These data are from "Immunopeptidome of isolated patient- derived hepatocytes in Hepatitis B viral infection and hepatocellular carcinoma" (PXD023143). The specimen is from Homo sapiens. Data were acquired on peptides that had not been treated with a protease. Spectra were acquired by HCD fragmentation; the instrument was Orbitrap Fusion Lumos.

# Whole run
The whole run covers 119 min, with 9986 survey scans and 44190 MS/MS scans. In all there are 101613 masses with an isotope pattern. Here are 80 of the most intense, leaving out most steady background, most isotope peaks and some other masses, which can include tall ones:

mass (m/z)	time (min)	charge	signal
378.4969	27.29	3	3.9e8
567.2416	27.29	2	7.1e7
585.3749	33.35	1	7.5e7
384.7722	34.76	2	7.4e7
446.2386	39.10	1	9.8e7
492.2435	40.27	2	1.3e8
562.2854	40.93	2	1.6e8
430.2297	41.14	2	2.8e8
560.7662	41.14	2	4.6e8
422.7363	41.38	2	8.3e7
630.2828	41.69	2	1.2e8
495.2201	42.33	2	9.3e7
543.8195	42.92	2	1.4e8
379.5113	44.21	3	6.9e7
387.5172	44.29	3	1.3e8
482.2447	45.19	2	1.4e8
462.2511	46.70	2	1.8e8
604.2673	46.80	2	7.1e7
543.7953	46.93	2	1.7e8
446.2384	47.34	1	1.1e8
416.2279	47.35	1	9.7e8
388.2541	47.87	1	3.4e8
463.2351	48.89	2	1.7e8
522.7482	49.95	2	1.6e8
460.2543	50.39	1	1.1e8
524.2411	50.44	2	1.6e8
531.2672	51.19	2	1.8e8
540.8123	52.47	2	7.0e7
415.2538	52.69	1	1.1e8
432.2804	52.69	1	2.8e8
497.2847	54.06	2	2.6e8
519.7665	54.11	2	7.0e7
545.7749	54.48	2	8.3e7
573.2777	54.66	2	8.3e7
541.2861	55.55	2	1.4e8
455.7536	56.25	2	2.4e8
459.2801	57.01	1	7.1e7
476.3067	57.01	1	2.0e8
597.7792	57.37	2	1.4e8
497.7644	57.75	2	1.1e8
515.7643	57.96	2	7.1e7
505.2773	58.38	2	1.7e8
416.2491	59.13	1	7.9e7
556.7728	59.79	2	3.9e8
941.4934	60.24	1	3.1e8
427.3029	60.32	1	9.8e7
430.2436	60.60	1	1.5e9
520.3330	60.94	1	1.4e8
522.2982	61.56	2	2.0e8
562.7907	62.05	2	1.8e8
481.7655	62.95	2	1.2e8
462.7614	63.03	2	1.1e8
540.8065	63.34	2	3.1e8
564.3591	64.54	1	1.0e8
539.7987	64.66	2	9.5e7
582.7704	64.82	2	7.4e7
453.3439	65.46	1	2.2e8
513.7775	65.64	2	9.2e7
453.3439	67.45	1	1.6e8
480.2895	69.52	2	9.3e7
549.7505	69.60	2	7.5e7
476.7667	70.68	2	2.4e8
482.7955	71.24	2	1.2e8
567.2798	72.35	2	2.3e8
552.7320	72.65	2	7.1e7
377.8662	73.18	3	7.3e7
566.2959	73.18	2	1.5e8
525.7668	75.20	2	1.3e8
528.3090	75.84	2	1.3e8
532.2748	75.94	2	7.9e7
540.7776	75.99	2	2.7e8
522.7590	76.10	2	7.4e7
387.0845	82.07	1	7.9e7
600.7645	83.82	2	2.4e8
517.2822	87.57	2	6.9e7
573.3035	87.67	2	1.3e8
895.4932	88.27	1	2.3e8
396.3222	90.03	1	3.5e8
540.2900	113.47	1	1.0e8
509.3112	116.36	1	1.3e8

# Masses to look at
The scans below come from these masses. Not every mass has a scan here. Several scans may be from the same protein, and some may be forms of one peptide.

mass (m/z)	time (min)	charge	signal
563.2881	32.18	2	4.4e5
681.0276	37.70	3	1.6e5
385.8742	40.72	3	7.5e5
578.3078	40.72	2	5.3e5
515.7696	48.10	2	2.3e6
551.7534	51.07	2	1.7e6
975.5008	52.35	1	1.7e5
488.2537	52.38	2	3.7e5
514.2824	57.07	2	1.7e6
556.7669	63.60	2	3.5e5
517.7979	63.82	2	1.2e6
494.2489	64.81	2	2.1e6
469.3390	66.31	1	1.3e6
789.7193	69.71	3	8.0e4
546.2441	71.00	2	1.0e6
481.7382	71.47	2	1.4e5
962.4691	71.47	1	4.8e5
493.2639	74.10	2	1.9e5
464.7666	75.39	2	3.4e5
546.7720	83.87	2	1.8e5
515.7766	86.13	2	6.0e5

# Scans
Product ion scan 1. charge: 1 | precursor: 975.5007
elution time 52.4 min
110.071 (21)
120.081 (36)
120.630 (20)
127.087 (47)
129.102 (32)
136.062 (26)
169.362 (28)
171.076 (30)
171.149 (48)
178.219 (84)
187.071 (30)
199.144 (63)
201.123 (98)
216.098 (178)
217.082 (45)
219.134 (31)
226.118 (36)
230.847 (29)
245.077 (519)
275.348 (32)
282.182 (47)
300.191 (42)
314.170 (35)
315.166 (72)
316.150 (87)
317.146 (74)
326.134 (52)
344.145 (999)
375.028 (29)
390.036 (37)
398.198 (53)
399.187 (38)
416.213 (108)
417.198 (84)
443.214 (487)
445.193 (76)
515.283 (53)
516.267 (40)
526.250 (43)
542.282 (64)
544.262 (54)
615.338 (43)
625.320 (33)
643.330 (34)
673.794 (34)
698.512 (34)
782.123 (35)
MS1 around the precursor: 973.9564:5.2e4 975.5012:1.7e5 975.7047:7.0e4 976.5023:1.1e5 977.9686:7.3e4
Fragment assignments: internal VV-CO = 171.149; internal VV = 199.144; y2-H2O = 201.123; internal TN = 216.098; a2 = 217.082; y2 = 219.134; b2 = 245.077; internal VVT-H2O = 282.182; internal VVT = 300.191; y3-H2O = 315.166; a3 = 316.150; internal TNT = 317.146; b3 = 344.145; y4-H2O = 416.213; y4-NH3 = 417.198; b4 = 443.214; y5-H2O = 515.283; y5-NH3 = 516.267; b5 = 542.282; y6-NH3 = 615.338; b6-H2O = 625.320; b6 = 643.330
ID: DEVVVTNTV [0.99]

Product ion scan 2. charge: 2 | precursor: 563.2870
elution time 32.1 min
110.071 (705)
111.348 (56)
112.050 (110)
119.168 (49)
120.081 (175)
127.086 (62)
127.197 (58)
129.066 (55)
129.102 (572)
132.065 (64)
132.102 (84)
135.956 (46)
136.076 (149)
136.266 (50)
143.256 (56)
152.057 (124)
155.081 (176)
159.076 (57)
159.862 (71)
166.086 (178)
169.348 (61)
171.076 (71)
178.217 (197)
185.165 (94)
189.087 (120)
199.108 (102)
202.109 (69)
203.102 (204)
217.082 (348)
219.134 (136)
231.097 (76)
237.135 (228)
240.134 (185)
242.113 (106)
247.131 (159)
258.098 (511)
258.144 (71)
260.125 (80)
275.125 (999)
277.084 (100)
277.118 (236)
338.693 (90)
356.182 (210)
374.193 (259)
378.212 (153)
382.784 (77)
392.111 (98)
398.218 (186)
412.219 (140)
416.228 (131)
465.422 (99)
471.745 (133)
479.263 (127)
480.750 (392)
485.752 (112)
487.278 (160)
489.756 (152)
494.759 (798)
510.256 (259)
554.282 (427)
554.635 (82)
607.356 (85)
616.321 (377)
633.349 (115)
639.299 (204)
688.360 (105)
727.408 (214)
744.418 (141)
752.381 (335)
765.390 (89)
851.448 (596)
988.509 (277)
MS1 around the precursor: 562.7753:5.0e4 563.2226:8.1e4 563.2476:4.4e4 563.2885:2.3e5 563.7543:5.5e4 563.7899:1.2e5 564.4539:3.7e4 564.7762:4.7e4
Fragment assignments: Imm-H = 110.071; Imm-F = 120.081; y1 = 166.086; internal SE-CO = 189.087; internal SE = 217.082; internal HV = 237.135; internal EK-H2O = 240.134; a2 = 247.131; internal EK = 258.144; b2 = 275.125; y2-H2O = 277.118; b3-H2O = 356.182; b3 = 374.193; b7++ = 416.228; b8-H2O++ = 471.745; internal HVLE = 479.263; b8++ = 480.750; y8-H2O++ = 485.752; b4 = 487.278; y8++ = 494.759; y4 = 510.256; precursor-H2O++ = 554.282; b5 = 616.321; y5 = 639.299; b6 = 744.418; y6 = 752.381; y7 = 851.448; y8 = 988.509
ID: HHVLEKSEF [0.99]

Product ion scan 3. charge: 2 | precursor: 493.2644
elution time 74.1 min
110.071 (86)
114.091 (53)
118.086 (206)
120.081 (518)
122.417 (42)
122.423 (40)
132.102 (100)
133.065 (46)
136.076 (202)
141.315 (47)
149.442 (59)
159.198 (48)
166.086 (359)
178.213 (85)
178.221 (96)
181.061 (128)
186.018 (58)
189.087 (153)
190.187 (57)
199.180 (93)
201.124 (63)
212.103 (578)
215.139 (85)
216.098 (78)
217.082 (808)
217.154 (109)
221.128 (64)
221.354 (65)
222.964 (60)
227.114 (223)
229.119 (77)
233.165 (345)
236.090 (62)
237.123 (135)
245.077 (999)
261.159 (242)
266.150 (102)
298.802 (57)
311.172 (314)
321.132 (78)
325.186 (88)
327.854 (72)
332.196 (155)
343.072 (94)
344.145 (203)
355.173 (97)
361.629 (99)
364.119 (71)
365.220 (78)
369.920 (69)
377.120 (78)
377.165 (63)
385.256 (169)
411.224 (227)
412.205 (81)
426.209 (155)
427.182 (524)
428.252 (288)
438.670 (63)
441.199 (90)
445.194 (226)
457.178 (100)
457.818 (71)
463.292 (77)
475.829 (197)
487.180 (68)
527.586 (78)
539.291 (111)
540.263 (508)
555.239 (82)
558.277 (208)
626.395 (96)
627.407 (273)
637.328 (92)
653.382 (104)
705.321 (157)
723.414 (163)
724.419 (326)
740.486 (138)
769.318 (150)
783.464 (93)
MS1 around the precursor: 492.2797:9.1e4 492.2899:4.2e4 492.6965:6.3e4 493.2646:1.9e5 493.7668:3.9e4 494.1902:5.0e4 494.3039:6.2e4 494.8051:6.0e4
Fragment assignments: y1 = 118.086; a2 = 217.082; y2 = 217.154; b2 = 245.077; internal PNV = 311.172; internal LPN = 325.186; b3 = 344.145; y4-NH3 = 411.224; b4-H2O = 427.182; y4 = 428.252; b4 = 445.194; b5-H2O = 540.263; b5 = 558.277; y7-NH3 = 724.419
ID: DEVTLPNVV [0.99]

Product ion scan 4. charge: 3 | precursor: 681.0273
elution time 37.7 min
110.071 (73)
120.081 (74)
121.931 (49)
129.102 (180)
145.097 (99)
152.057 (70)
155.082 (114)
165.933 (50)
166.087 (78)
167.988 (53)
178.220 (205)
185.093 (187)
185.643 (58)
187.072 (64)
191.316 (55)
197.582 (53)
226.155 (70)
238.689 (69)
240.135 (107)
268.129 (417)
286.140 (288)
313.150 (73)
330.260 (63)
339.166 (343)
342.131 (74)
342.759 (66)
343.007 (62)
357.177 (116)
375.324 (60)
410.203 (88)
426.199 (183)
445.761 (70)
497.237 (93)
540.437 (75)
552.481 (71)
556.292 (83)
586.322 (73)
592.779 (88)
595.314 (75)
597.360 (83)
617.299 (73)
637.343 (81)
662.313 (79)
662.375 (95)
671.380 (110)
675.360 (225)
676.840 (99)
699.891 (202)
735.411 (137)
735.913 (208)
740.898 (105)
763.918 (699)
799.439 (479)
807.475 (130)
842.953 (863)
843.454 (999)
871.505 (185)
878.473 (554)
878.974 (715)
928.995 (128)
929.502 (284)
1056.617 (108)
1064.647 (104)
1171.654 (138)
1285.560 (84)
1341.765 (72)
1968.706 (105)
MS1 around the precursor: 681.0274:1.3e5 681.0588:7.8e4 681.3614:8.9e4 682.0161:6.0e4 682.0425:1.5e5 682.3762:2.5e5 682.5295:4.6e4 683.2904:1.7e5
Fragment assignments: b2 = 185.093; internal KP = 226.155; b3-H2O = 268.129; b3 = 286.140; b4-H2O = 339.166; b4 = 357.177; b5-H2O = 426.199; b6-H2O = 497.237; y11++ = 586.322; y13-H2O++ = 662.375; y13++ = 671.380; precursor-NH3+++ = 675.360; y14++ = 699.891; y15++ = 735.411; y15++ 13C = 735.913; y16++ = 763.918; y17++ = 799.439; y18++ = 842.953; y18++ 13C = 843.454; y8 = 871.505; y19++ = 878.473; y19++ 13C = 878.974; y20++ = 928.995; y10 = 1056.617; y11 = 1171.654; y13 = 1341.765
ID: (ac)-AATASAGAGGIDGKPRTSPKSV [0.99]

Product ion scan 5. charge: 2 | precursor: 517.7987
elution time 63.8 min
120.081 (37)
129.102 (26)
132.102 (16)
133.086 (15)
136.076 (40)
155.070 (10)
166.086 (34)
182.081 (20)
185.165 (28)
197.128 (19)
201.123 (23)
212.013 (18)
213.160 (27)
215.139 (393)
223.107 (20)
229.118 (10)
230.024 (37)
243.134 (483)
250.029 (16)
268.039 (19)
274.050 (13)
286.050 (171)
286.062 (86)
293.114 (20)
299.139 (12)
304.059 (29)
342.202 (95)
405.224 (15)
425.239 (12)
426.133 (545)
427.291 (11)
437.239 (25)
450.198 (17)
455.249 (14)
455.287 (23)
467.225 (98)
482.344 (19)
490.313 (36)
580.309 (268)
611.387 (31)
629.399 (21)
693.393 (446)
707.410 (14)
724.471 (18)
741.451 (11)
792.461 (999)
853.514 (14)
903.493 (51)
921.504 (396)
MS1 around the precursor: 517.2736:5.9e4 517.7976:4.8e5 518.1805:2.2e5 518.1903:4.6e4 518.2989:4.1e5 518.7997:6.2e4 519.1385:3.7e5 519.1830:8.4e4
Fragment assignments: Imm-Y = 136.076; y1 = 182.081; internal VL-CO = 185.165; internal EV-CO = 201.123; internal VL = 213.160; a2 = 215.139; internal EV = 229.118; b2 = 243.134; y2-H2O = 293.114; b3 = 342.202; a4 = 427.291; y3-NH3 = 450.198; b4 = 455.287; y3 = 467.225; internal VLIR = 482.344; y4 = 580.309; y5 = 693.393; b6 = 724.471; y6 = 792.461; b7 = 853.514; y7-H2O = 903.493; y7 = 921.504
ID: IEVLIREY [0.99]

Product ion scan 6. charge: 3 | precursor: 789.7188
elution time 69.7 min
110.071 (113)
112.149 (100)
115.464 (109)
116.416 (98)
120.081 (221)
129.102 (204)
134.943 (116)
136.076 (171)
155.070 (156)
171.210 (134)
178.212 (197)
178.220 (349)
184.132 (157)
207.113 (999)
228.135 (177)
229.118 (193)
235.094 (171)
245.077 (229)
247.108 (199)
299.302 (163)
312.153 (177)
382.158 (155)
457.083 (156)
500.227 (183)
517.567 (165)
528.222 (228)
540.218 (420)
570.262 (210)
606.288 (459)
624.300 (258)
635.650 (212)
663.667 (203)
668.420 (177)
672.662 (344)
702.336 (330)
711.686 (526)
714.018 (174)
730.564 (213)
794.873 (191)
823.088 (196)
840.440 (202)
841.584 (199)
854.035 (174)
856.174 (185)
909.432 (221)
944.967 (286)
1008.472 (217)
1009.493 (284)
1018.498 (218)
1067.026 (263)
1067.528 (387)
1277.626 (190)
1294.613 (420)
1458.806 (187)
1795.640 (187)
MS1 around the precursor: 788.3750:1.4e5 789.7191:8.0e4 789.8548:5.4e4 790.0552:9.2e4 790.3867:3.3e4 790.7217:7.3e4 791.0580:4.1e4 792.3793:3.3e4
Fragment assignments: no ion series assigned
ID: no peptide assigned

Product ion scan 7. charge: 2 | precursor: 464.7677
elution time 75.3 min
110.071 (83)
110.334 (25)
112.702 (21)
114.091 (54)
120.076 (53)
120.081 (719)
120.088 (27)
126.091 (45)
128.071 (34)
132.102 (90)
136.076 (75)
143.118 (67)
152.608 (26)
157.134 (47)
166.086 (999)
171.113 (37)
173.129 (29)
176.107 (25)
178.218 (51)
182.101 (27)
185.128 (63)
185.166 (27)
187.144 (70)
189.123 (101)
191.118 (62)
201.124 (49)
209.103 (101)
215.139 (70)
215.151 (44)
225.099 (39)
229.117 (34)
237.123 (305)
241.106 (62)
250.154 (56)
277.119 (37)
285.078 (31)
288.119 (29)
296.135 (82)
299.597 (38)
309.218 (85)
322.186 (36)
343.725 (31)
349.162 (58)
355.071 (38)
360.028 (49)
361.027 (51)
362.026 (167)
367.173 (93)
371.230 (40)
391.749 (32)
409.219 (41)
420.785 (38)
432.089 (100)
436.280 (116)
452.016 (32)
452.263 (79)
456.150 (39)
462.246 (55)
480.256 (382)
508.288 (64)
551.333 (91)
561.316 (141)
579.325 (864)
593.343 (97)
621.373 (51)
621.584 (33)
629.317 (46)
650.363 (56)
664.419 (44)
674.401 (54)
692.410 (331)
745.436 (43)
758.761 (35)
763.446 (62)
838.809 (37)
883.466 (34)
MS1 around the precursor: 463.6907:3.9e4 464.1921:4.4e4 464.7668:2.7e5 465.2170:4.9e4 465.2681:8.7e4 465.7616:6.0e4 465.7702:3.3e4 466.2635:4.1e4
Fragment assignments: Imm-H = 110.071; Imm-F = 120.081; internal AL-CO = 157.134; y1 = 166.086; internal AL = 185.128; b2 = 209.103; internal HS = 225.099; y2 = 237.123; b3 = 296.135; b4-H2O = 349.162; b4 = 367.173; internal SALV = 371.230; internal HSAL = 409.219; a5 = 452.263; b5-H2O = 462.246; b5 = 480.256; a6 = 551.333; b6-H2O = 561.316; b6 = 579.325; a7 = 664.419; b7-H2O = 674.401; b7 = 692.410; b8-H2O = 745.436; b8 = 763.446
ID: AHSALVLAF [0.99]

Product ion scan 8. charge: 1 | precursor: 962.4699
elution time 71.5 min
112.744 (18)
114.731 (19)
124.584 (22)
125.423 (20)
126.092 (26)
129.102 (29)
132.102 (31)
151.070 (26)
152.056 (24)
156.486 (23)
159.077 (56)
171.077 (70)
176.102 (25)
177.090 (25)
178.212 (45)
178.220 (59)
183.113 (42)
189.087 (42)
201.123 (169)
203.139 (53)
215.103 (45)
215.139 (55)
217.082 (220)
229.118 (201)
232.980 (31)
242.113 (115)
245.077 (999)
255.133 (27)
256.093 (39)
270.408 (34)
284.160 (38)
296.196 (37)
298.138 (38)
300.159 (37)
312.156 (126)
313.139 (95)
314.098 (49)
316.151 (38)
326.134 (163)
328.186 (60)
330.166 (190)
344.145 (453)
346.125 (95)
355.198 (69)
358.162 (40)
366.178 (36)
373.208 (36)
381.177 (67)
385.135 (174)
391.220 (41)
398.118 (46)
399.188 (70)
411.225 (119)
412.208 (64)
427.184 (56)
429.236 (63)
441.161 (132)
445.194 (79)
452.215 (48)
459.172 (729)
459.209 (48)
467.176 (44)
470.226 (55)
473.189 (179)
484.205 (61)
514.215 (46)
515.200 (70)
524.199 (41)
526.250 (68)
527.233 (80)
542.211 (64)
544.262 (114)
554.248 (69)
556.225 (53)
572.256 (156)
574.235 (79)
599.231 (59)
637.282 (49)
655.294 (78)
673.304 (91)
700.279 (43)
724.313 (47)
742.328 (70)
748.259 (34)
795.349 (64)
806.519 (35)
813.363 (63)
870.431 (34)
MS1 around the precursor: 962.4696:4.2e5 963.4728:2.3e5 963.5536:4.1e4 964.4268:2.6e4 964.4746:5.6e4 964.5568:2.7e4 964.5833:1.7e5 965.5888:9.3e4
Fragment assignments: y1 = 132.102; internal SA = 159.077; internal TS-H2O = 171.077; internal TS = 189.087; internal EV-CO = 201.123; y2 = 203.139; internal VD = 215.103; internal LT = 215.139; a2 = 217.082; internal EV = 229.118; b2 = 245.077; internal DLT-H2O = 312.156; a3 = 316.151; internal VDL = 328.186; internal DLT = 330.166; b3 = 344.145; y4-H2O = 373.208; y4 = 391.220; internal VDLT = 429.236; b4-H2O = 441.161; b4 = 459.172; a5 = 544.262; b5-H2O = 554.248; b5 = 572.256; b6-H2O = 655.294; b6 = 673.304; b7-H2O = 742.328; b8-H2O = 813.363
ID: DEVDLTSAL [0.99]

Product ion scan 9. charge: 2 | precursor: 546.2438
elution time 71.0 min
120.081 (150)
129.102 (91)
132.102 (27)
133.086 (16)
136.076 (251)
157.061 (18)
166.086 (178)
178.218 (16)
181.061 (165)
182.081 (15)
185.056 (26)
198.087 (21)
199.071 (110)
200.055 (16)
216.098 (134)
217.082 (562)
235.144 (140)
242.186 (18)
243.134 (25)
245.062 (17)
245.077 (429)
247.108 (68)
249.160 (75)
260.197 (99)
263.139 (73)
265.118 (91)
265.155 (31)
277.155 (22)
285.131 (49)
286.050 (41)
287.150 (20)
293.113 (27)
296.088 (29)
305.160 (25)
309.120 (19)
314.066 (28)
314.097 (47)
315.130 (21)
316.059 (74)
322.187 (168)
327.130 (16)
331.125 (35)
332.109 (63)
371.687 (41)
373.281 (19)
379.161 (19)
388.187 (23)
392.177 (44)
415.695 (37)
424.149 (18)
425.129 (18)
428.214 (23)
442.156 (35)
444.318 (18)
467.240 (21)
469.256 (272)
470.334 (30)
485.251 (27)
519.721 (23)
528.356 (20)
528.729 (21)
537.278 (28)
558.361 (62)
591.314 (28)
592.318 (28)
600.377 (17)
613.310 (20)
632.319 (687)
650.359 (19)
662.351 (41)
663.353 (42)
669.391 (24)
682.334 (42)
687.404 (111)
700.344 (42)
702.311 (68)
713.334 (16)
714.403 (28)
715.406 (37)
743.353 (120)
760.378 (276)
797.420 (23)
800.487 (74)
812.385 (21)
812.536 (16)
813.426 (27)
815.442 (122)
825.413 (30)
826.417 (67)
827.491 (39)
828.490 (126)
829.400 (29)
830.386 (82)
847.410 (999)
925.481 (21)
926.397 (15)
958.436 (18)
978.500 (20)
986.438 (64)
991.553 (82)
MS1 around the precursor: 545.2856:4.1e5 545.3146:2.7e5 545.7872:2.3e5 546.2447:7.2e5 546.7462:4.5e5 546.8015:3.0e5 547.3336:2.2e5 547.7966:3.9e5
Fragment assignments: Imm-F = 120.081; Imm-Y = 136.076; y1 = 166.086; internal SQ-H2O = 198.087; internal SQ = 216.098; a2 = 217.082; b2 = 245.077; y2-NH3 = 305.160; b3-H2O = 314.097; y2 = 322.187; b3 = 332.109; internal SQY = 379.161; y6-NH3++ = 415.695; b4-H2O = 442.156; internal YFR = 467.240; y3 = 469.256; y4 = 632.319; y5-NH3 = 743.353; y5 = 760.378; y6-H2O = 829.400; y6-NH3 = 830.386; y6 = 847.410; b7 = 926.397; y7-H2O = 958.436
ID: DESQYFRF [0.99]
Apparently also in the isolation window: EYLENALKL [z=2] - y1 = 132.102; y2 = 260.197; b2 = 293.113; y3 = 373.281; y4 = 444.318; y5 = 558.361; y6 = 687.404; y7 = 800.487

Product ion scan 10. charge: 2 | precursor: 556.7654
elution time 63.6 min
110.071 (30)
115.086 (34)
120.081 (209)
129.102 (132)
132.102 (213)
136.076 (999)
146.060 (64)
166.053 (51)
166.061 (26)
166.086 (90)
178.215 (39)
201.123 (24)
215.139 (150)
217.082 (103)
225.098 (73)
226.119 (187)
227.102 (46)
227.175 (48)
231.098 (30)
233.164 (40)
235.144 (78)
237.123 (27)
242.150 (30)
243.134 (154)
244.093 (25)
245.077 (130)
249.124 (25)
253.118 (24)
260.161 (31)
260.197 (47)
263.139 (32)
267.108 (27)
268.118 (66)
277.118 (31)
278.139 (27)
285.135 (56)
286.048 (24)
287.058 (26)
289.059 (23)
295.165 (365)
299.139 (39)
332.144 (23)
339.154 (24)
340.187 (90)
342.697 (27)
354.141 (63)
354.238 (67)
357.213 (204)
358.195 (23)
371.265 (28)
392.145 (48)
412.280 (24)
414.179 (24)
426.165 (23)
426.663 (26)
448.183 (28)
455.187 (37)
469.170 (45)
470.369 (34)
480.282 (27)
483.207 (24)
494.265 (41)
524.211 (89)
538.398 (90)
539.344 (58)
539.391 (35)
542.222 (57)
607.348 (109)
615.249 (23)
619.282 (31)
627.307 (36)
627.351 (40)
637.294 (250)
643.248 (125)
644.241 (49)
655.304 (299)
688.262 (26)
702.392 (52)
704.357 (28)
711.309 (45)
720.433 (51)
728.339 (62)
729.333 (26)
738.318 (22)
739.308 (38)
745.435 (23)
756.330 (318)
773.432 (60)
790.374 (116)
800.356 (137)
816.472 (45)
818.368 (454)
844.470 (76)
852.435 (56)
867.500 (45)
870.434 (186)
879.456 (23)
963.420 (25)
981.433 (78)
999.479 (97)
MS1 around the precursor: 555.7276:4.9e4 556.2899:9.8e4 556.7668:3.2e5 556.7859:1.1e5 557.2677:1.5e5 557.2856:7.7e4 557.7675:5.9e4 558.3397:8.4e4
Fragment assignments: Imm-H = 110.071; y1 = 132.102; Imm-Y = 136.076; internal SL = 201.123; b2 = 225.098; internal ET = 231.098; internal HE = 267.108; y2 = 295.165; b3 = 354.141; b4 = 455.187; b5-H2O = 524.211; b5 = 542.222; a6 = 627.307; b6-H2O = 637.294; b6 = 655.304; a7 = 790.374; b7-H2O = 800.356; b7 = 818.368; b8-H2O = 963.420; b8 = 981.433
ID: SHETSLYYL [0.99]

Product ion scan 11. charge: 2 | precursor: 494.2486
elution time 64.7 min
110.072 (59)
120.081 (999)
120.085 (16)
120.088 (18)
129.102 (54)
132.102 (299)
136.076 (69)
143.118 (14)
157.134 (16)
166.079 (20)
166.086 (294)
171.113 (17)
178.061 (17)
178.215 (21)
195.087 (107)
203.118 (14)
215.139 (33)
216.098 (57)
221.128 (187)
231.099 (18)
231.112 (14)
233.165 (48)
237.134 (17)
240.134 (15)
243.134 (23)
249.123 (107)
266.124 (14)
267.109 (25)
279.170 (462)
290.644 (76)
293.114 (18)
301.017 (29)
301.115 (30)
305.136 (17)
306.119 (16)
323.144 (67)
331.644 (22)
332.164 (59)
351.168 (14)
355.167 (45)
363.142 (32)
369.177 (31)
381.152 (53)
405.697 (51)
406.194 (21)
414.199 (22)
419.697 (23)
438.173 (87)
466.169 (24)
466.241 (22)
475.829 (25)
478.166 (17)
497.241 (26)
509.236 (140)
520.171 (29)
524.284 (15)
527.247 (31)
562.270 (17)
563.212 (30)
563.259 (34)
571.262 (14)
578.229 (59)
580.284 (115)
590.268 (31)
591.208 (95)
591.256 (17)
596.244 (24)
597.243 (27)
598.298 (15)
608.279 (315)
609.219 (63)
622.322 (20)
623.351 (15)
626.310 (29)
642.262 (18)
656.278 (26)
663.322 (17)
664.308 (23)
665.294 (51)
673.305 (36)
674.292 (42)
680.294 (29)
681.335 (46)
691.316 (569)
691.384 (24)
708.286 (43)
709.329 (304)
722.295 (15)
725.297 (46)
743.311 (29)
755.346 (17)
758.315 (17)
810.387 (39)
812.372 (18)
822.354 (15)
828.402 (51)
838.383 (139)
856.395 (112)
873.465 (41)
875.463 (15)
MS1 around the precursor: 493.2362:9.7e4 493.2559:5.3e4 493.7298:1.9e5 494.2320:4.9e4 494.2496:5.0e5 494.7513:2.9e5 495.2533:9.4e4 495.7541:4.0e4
Fragment assignments: Imm-H = 110.072; Imm-F = 120.081; y1 = 132.102; internal GI-CO = 143.118; internal GI = 171.113; b2 = 195.087; internal IT = 215.139; internal TF-CO = 221.128; internal TF-H2O = 231.112; internal TF = 249.123; internal HQ = 266.124; y2 = 279.170; internal QDG = 301.115; b3-H2O = 305.136; b3-NH3 = 306.119; b3 = 323.144; b7++ = 355.167; internal HQD = 381.152; internal QDGI = 414.199; b8-H2O++ = 419.697; b4 = 438.173; b5-NH3 = 478.166; a6 = 580.284; b6-H2O = 590.268; b6-NH3 = 591.256; b6 = 608.279; a7 = 681.335; b7-H2O = 691.316; b7 = 709.329; a8 = 828.402; b8-H2O = 838.383; b8 = 856.395
ID: GHQDGITFI [0.99]

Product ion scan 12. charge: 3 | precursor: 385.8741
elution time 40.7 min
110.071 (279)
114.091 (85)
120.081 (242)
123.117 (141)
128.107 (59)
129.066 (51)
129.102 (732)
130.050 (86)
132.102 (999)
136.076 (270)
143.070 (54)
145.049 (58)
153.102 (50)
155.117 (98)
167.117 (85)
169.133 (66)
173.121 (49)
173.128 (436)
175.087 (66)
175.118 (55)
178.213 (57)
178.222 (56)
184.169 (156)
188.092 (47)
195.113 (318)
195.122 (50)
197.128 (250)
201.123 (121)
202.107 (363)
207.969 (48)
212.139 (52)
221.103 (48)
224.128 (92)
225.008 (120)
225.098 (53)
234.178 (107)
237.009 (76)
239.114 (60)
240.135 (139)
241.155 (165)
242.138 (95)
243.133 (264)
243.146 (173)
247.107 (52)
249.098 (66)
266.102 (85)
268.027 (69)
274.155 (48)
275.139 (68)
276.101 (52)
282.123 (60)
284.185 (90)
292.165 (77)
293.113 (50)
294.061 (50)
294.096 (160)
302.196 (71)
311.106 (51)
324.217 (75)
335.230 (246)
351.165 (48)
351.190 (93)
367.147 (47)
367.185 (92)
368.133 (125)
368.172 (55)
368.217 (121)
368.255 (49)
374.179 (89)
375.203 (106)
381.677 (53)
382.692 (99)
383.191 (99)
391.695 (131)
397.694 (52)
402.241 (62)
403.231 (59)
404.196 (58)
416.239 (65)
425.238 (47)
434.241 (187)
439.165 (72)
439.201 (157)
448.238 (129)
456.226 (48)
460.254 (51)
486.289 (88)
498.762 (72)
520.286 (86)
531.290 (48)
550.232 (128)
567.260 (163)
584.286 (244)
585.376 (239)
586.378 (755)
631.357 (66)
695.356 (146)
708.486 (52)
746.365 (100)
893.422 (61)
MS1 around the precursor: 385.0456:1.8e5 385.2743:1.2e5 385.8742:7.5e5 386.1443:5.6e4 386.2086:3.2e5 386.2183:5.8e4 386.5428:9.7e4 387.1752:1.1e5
Fragment assignments: y1-H2O = 114.091; y1 = 132.102; Imm-Y = 136.076; y2-H2O = 243.133; b2-H2O = 274.155; b2-NH3 = 275.139; b2 = 292.165; b3-CH4SO = 375.203; b6-H2O++ = 382.692; b6++ = 391.695; internal M(ox)QK = 404.196; internal YM(ox)Q = 439.165; b3 = 439.201; b7++ = 448.238; b4-NH3 = 550.232; b4 = 567.260; b5-CH4SO = 631.357; b5 = 695.356
ID: KYM(ox)QKSLEL [0.99]

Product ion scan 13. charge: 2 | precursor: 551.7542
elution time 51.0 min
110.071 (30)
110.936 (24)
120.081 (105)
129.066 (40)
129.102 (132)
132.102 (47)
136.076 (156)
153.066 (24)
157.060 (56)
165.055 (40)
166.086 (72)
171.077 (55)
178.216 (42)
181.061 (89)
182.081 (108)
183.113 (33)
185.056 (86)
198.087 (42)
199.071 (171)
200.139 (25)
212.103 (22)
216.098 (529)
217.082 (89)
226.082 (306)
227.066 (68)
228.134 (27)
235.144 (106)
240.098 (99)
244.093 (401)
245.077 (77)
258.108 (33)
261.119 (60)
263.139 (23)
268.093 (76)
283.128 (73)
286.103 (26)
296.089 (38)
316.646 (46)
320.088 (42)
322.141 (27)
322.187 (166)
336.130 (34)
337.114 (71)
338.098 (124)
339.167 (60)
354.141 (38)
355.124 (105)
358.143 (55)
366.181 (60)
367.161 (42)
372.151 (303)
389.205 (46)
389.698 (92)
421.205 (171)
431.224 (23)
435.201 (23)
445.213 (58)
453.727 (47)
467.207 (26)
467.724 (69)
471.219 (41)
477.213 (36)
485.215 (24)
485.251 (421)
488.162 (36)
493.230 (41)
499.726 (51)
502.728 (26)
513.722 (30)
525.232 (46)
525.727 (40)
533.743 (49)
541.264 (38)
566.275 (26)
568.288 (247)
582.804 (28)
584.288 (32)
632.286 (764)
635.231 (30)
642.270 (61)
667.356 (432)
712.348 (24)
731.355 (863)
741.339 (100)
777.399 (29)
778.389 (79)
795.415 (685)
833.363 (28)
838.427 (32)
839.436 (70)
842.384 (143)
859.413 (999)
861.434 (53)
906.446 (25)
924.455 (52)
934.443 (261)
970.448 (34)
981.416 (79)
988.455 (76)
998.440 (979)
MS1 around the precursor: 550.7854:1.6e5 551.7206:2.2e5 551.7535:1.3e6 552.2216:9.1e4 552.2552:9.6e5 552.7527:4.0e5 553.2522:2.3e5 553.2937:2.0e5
Fragment assignments: Imm-F = 120.081; Imm-Y = 136.076; y1 = 166.086; internal QV-CO = 200.139; a2 = 216.098; b2-H2O = 226.082; b2-NH3 = 227.066; internal QV = 228.134; internal EQ-H2O = 240.098; b2 = 244.093; internal EQ = 258.108; y4++ = 316.646; y2 = 322.187; b3-H2O = 354.141; b3-NH3 = 355.124; y5++ = 366.181; b3 = 372.151; internal M(ox)YR = 467.207; b4 = 471.219; y3 = 485.251; internal VM(ox)YR = 566.275; y4-CH4SO = 568.288; y4 = 632.286; y5-CH4SO = 667.356; y5 = 731.355; y6-CH4SO = 795.415; y6-NH3 = 842.384; y6 = 859.413; y7-CH4SO = 924.455; y7-H2O = 970.448; y7 = 988.455
ID: NEQVM(ox)YRF [0.99]

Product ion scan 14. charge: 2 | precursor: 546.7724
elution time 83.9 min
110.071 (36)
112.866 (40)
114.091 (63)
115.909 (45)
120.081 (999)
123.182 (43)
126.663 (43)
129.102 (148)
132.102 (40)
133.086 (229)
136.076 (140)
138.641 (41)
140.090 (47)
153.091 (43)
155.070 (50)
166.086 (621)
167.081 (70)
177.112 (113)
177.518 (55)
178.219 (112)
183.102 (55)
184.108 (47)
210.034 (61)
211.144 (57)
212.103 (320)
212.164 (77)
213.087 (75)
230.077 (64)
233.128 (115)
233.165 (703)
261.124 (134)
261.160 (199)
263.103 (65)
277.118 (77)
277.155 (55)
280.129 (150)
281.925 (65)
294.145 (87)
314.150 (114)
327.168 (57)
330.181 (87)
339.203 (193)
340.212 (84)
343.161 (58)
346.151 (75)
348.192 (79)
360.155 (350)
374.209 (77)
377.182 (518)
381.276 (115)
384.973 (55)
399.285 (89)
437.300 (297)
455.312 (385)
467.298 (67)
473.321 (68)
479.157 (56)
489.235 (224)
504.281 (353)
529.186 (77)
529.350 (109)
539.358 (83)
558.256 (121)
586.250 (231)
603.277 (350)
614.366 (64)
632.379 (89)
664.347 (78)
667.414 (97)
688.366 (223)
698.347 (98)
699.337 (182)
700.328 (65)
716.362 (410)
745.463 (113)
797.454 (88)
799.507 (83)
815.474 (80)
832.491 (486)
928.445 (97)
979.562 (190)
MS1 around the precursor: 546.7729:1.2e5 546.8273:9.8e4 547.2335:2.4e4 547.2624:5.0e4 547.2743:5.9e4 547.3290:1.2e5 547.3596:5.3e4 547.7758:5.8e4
Fragment assignments: Imm-F = 120.081; Imm-Y = 136.076; y1 = 166.086; a2 = 233.128; b2 = 261.124; y2-NH3 = 263.103; y2 = 280.129; internal LDN = 343.161; y3-NH3 = 360.155; b3 = 374.209; y3 = 377.182; b4 = 489.235; b5-NH3 = 586.250; b5 = 603.277; a6 = 688.366; b6-H2O = 698.347; b6-NH3 = 699.337; b6 = 716.362
ID: PYLDNLPNF [0.99]

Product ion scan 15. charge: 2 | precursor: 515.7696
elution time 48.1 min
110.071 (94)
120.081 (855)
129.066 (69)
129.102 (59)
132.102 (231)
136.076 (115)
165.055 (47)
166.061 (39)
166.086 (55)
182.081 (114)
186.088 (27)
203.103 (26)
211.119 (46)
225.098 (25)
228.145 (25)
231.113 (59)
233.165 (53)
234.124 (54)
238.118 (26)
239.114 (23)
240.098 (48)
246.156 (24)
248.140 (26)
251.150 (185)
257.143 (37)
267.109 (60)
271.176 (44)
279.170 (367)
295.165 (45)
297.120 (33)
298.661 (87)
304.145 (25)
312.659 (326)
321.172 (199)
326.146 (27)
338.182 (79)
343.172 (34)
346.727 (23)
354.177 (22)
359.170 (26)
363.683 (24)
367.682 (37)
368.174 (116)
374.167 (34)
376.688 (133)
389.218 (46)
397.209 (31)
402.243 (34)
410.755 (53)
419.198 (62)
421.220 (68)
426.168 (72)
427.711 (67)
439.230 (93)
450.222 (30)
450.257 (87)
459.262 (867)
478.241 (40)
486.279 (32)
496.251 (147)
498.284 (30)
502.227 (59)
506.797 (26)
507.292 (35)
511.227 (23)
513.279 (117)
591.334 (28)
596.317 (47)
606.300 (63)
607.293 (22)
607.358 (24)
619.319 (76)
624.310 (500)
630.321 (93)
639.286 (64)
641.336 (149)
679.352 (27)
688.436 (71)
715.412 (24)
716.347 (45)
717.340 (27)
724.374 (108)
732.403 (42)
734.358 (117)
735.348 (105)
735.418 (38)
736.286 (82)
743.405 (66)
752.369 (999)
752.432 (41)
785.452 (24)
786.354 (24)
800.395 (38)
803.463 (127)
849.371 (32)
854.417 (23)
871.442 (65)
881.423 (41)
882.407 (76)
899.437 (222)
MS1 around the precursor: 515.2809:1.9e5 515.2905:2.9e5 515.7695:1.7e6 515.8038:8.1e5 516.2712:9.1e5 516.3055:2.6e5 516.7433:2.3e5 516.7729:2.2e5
Fragment assignments: Imm-H = 110.071; Imm-F = 120.081; y1 = 132.102; internal GQ = 186.088; internal HS = 225.098; b2 = 251.150; y2 = 279.170; b6-NH3++ = 304.145; b6++ = 312.659; internal HST = 326.146; b3 = 338.182; b7-H2O++ = 367.682; b7-NH3++ = 368.174; internal STGQ = 374.167; b7++ = 376.688; y3-H2O = 389.218; b4-H2O = 421.220; b4 = 439.230; b8++ = 450.222; b5-H2O = 478.241; b5 = 496.251; a6 = 596.317; b6-H2O = 606.300; b6 = 624.310; a7 = 724.374; b7-H2O = 734.358; b7-NH3 = 735.348; b7 = 752.369; a8 = 871.442; b8-H2O = 881.423; b8-NH3 = 882.407; b8 = 899.437
ID: IHSTGQQFI [0.99]
Apparently also in the isolation window: ARDSTVLRL [z=2] - b2 = 228.145; b3 = 343.172; b6 = 630.321; y6 = 688.436; b7 = 743.405; y7 = 803.463

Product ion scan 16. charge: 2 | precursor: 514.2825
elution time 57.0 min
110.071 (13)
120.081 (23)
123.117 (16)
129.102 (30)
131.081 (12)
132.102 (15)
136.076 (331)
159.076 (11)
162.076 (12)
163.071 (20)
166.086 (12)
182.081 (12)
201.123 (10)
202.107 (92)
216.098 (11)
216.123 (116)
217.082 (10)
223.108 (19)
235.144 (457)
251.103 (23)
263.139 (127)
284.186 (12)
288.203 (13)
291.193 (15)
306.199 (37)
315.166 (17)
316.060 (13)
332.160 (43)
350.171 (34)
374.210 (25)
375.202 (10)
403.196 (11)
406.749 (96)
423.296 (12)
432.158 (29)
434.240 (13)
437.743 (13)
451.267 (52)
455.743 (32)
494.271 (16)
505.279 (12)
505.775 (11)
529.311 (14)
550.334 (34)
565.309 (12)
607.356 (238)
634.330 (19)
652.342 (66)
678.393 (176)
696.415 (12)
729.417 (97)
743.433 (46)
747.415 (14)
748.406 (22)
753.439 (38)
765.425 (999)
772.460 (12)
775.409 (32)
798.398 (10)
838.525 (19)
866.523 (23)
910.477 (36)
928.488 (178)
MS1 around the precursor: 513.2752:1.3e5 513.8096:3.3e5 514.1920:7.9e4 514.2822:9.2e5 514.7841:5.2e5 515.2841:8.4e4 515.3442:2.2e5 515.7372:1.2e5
Fragment assignments: internal SA-CO = 131.081; y1 = 132.102; Imm-Y = 136.076; internal SA = 159.076; internal SAG = 216.098; internal YS-CO = 223.108; a2 = 235.144; internal YS = 251.103; b2 = 263.139; y2 = 288.203; internal SAGV = 315.166; b3-H2O = 332.160; b3 = 350.171; y7-H2O++ = 374.210; b4-H2O = 403.196; y3-NH3 = 434.240; y3 = 451.267; y8-H2O++ = 455.743; precursor-H2O++ = 505.279; y4 = 550.334; y5 = 607.356; y6 = 678.393; y7-H2O = 747.415; y7-NH3 = 748.406; y7 = 765.425; y8-H2O = 910.477; y8 = 928.488
ID: VYSAGVYRL [0.99]

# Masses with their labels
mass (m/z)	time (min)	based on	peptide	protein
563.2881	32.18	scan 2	HHVLEKSEF	PREX1 (or a close relative)
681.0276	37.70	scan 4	(ac)-AATASAGAGGIDGKPRTSPKSV	SLC25A11
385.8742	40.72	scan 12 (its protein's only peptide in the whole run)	KYM(ox)QKSLEL	TTC14 (rests on one peptide)
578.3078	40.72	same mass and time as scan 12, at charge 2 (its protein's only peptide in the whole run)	KYM(ox)QKSLEL	TTC14 (rests on one peptide)
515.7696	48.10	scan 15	IHSTGQQFI	DCAF11
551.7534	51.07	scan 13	NEQVM(ox)YRF	PREX1
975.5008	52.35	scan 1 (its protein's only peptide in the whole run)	DEVVVTNTV	PRPSAP1 (rests on one peptide)
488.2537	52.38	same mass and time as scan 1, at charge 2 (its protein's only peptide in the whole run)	DEVVVTNTV	PRPSAP1 (rests on one peptide)
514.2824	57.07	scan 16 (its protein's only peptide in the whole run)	VYSAGVYRL	ANAPC2 (rests on one peptide)
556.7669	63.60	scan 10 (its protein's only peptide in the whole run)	SHETSLYYL	CLEC16A (rests on one peptide)
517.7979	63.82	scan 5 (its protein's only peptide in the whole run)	IEVLIREY	RBM25 (rests on one peptide)
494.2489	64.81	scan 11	GHQDGITFI	DCAF11
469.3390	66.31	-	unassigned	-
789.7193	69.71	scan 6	unassigned	-
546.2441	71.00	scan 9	DESQYFRF	PREX1
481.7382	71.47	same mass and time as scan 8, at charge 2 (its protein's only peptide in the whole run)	DEVDLTSAL	IMPDH1 (rests on one peptide)
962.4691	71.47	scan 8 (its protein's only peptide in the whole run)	DEVDLTSAL	IMPDH1 (rests on one peptide)
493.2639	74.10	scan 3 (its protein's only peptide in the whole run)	DEVTLPNVV	METTL18 (rests on one peptide)
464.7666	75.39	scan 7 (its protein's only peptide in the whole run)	AHSALVLAF	USHBP1 (rests on one peptide)
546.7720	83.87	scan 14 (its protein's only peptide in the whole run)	PYLDNLPNF	GSPT2 (or a close relative) (rests on one peptide)
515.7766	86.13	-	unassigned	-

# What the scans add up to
- Scans 2, 9 and 13: 3 peptides of Phosphatidylinositol 3,4,5-trisphosphate-dependent Rac exchanger 1 protein (PREX1, Q8TCU6). These scans cover residues 487-494, 578-586 and 588-595 of its 1659 residues. 1 of the peptides could also come from a close relative.
- Scans 11 and 15: 2 peptides of DDB1- and CUL4-associated factor 11 (DCAF11, Q8TEB1). These scans cover residues 353-361 and 448-456 of its 546 residues.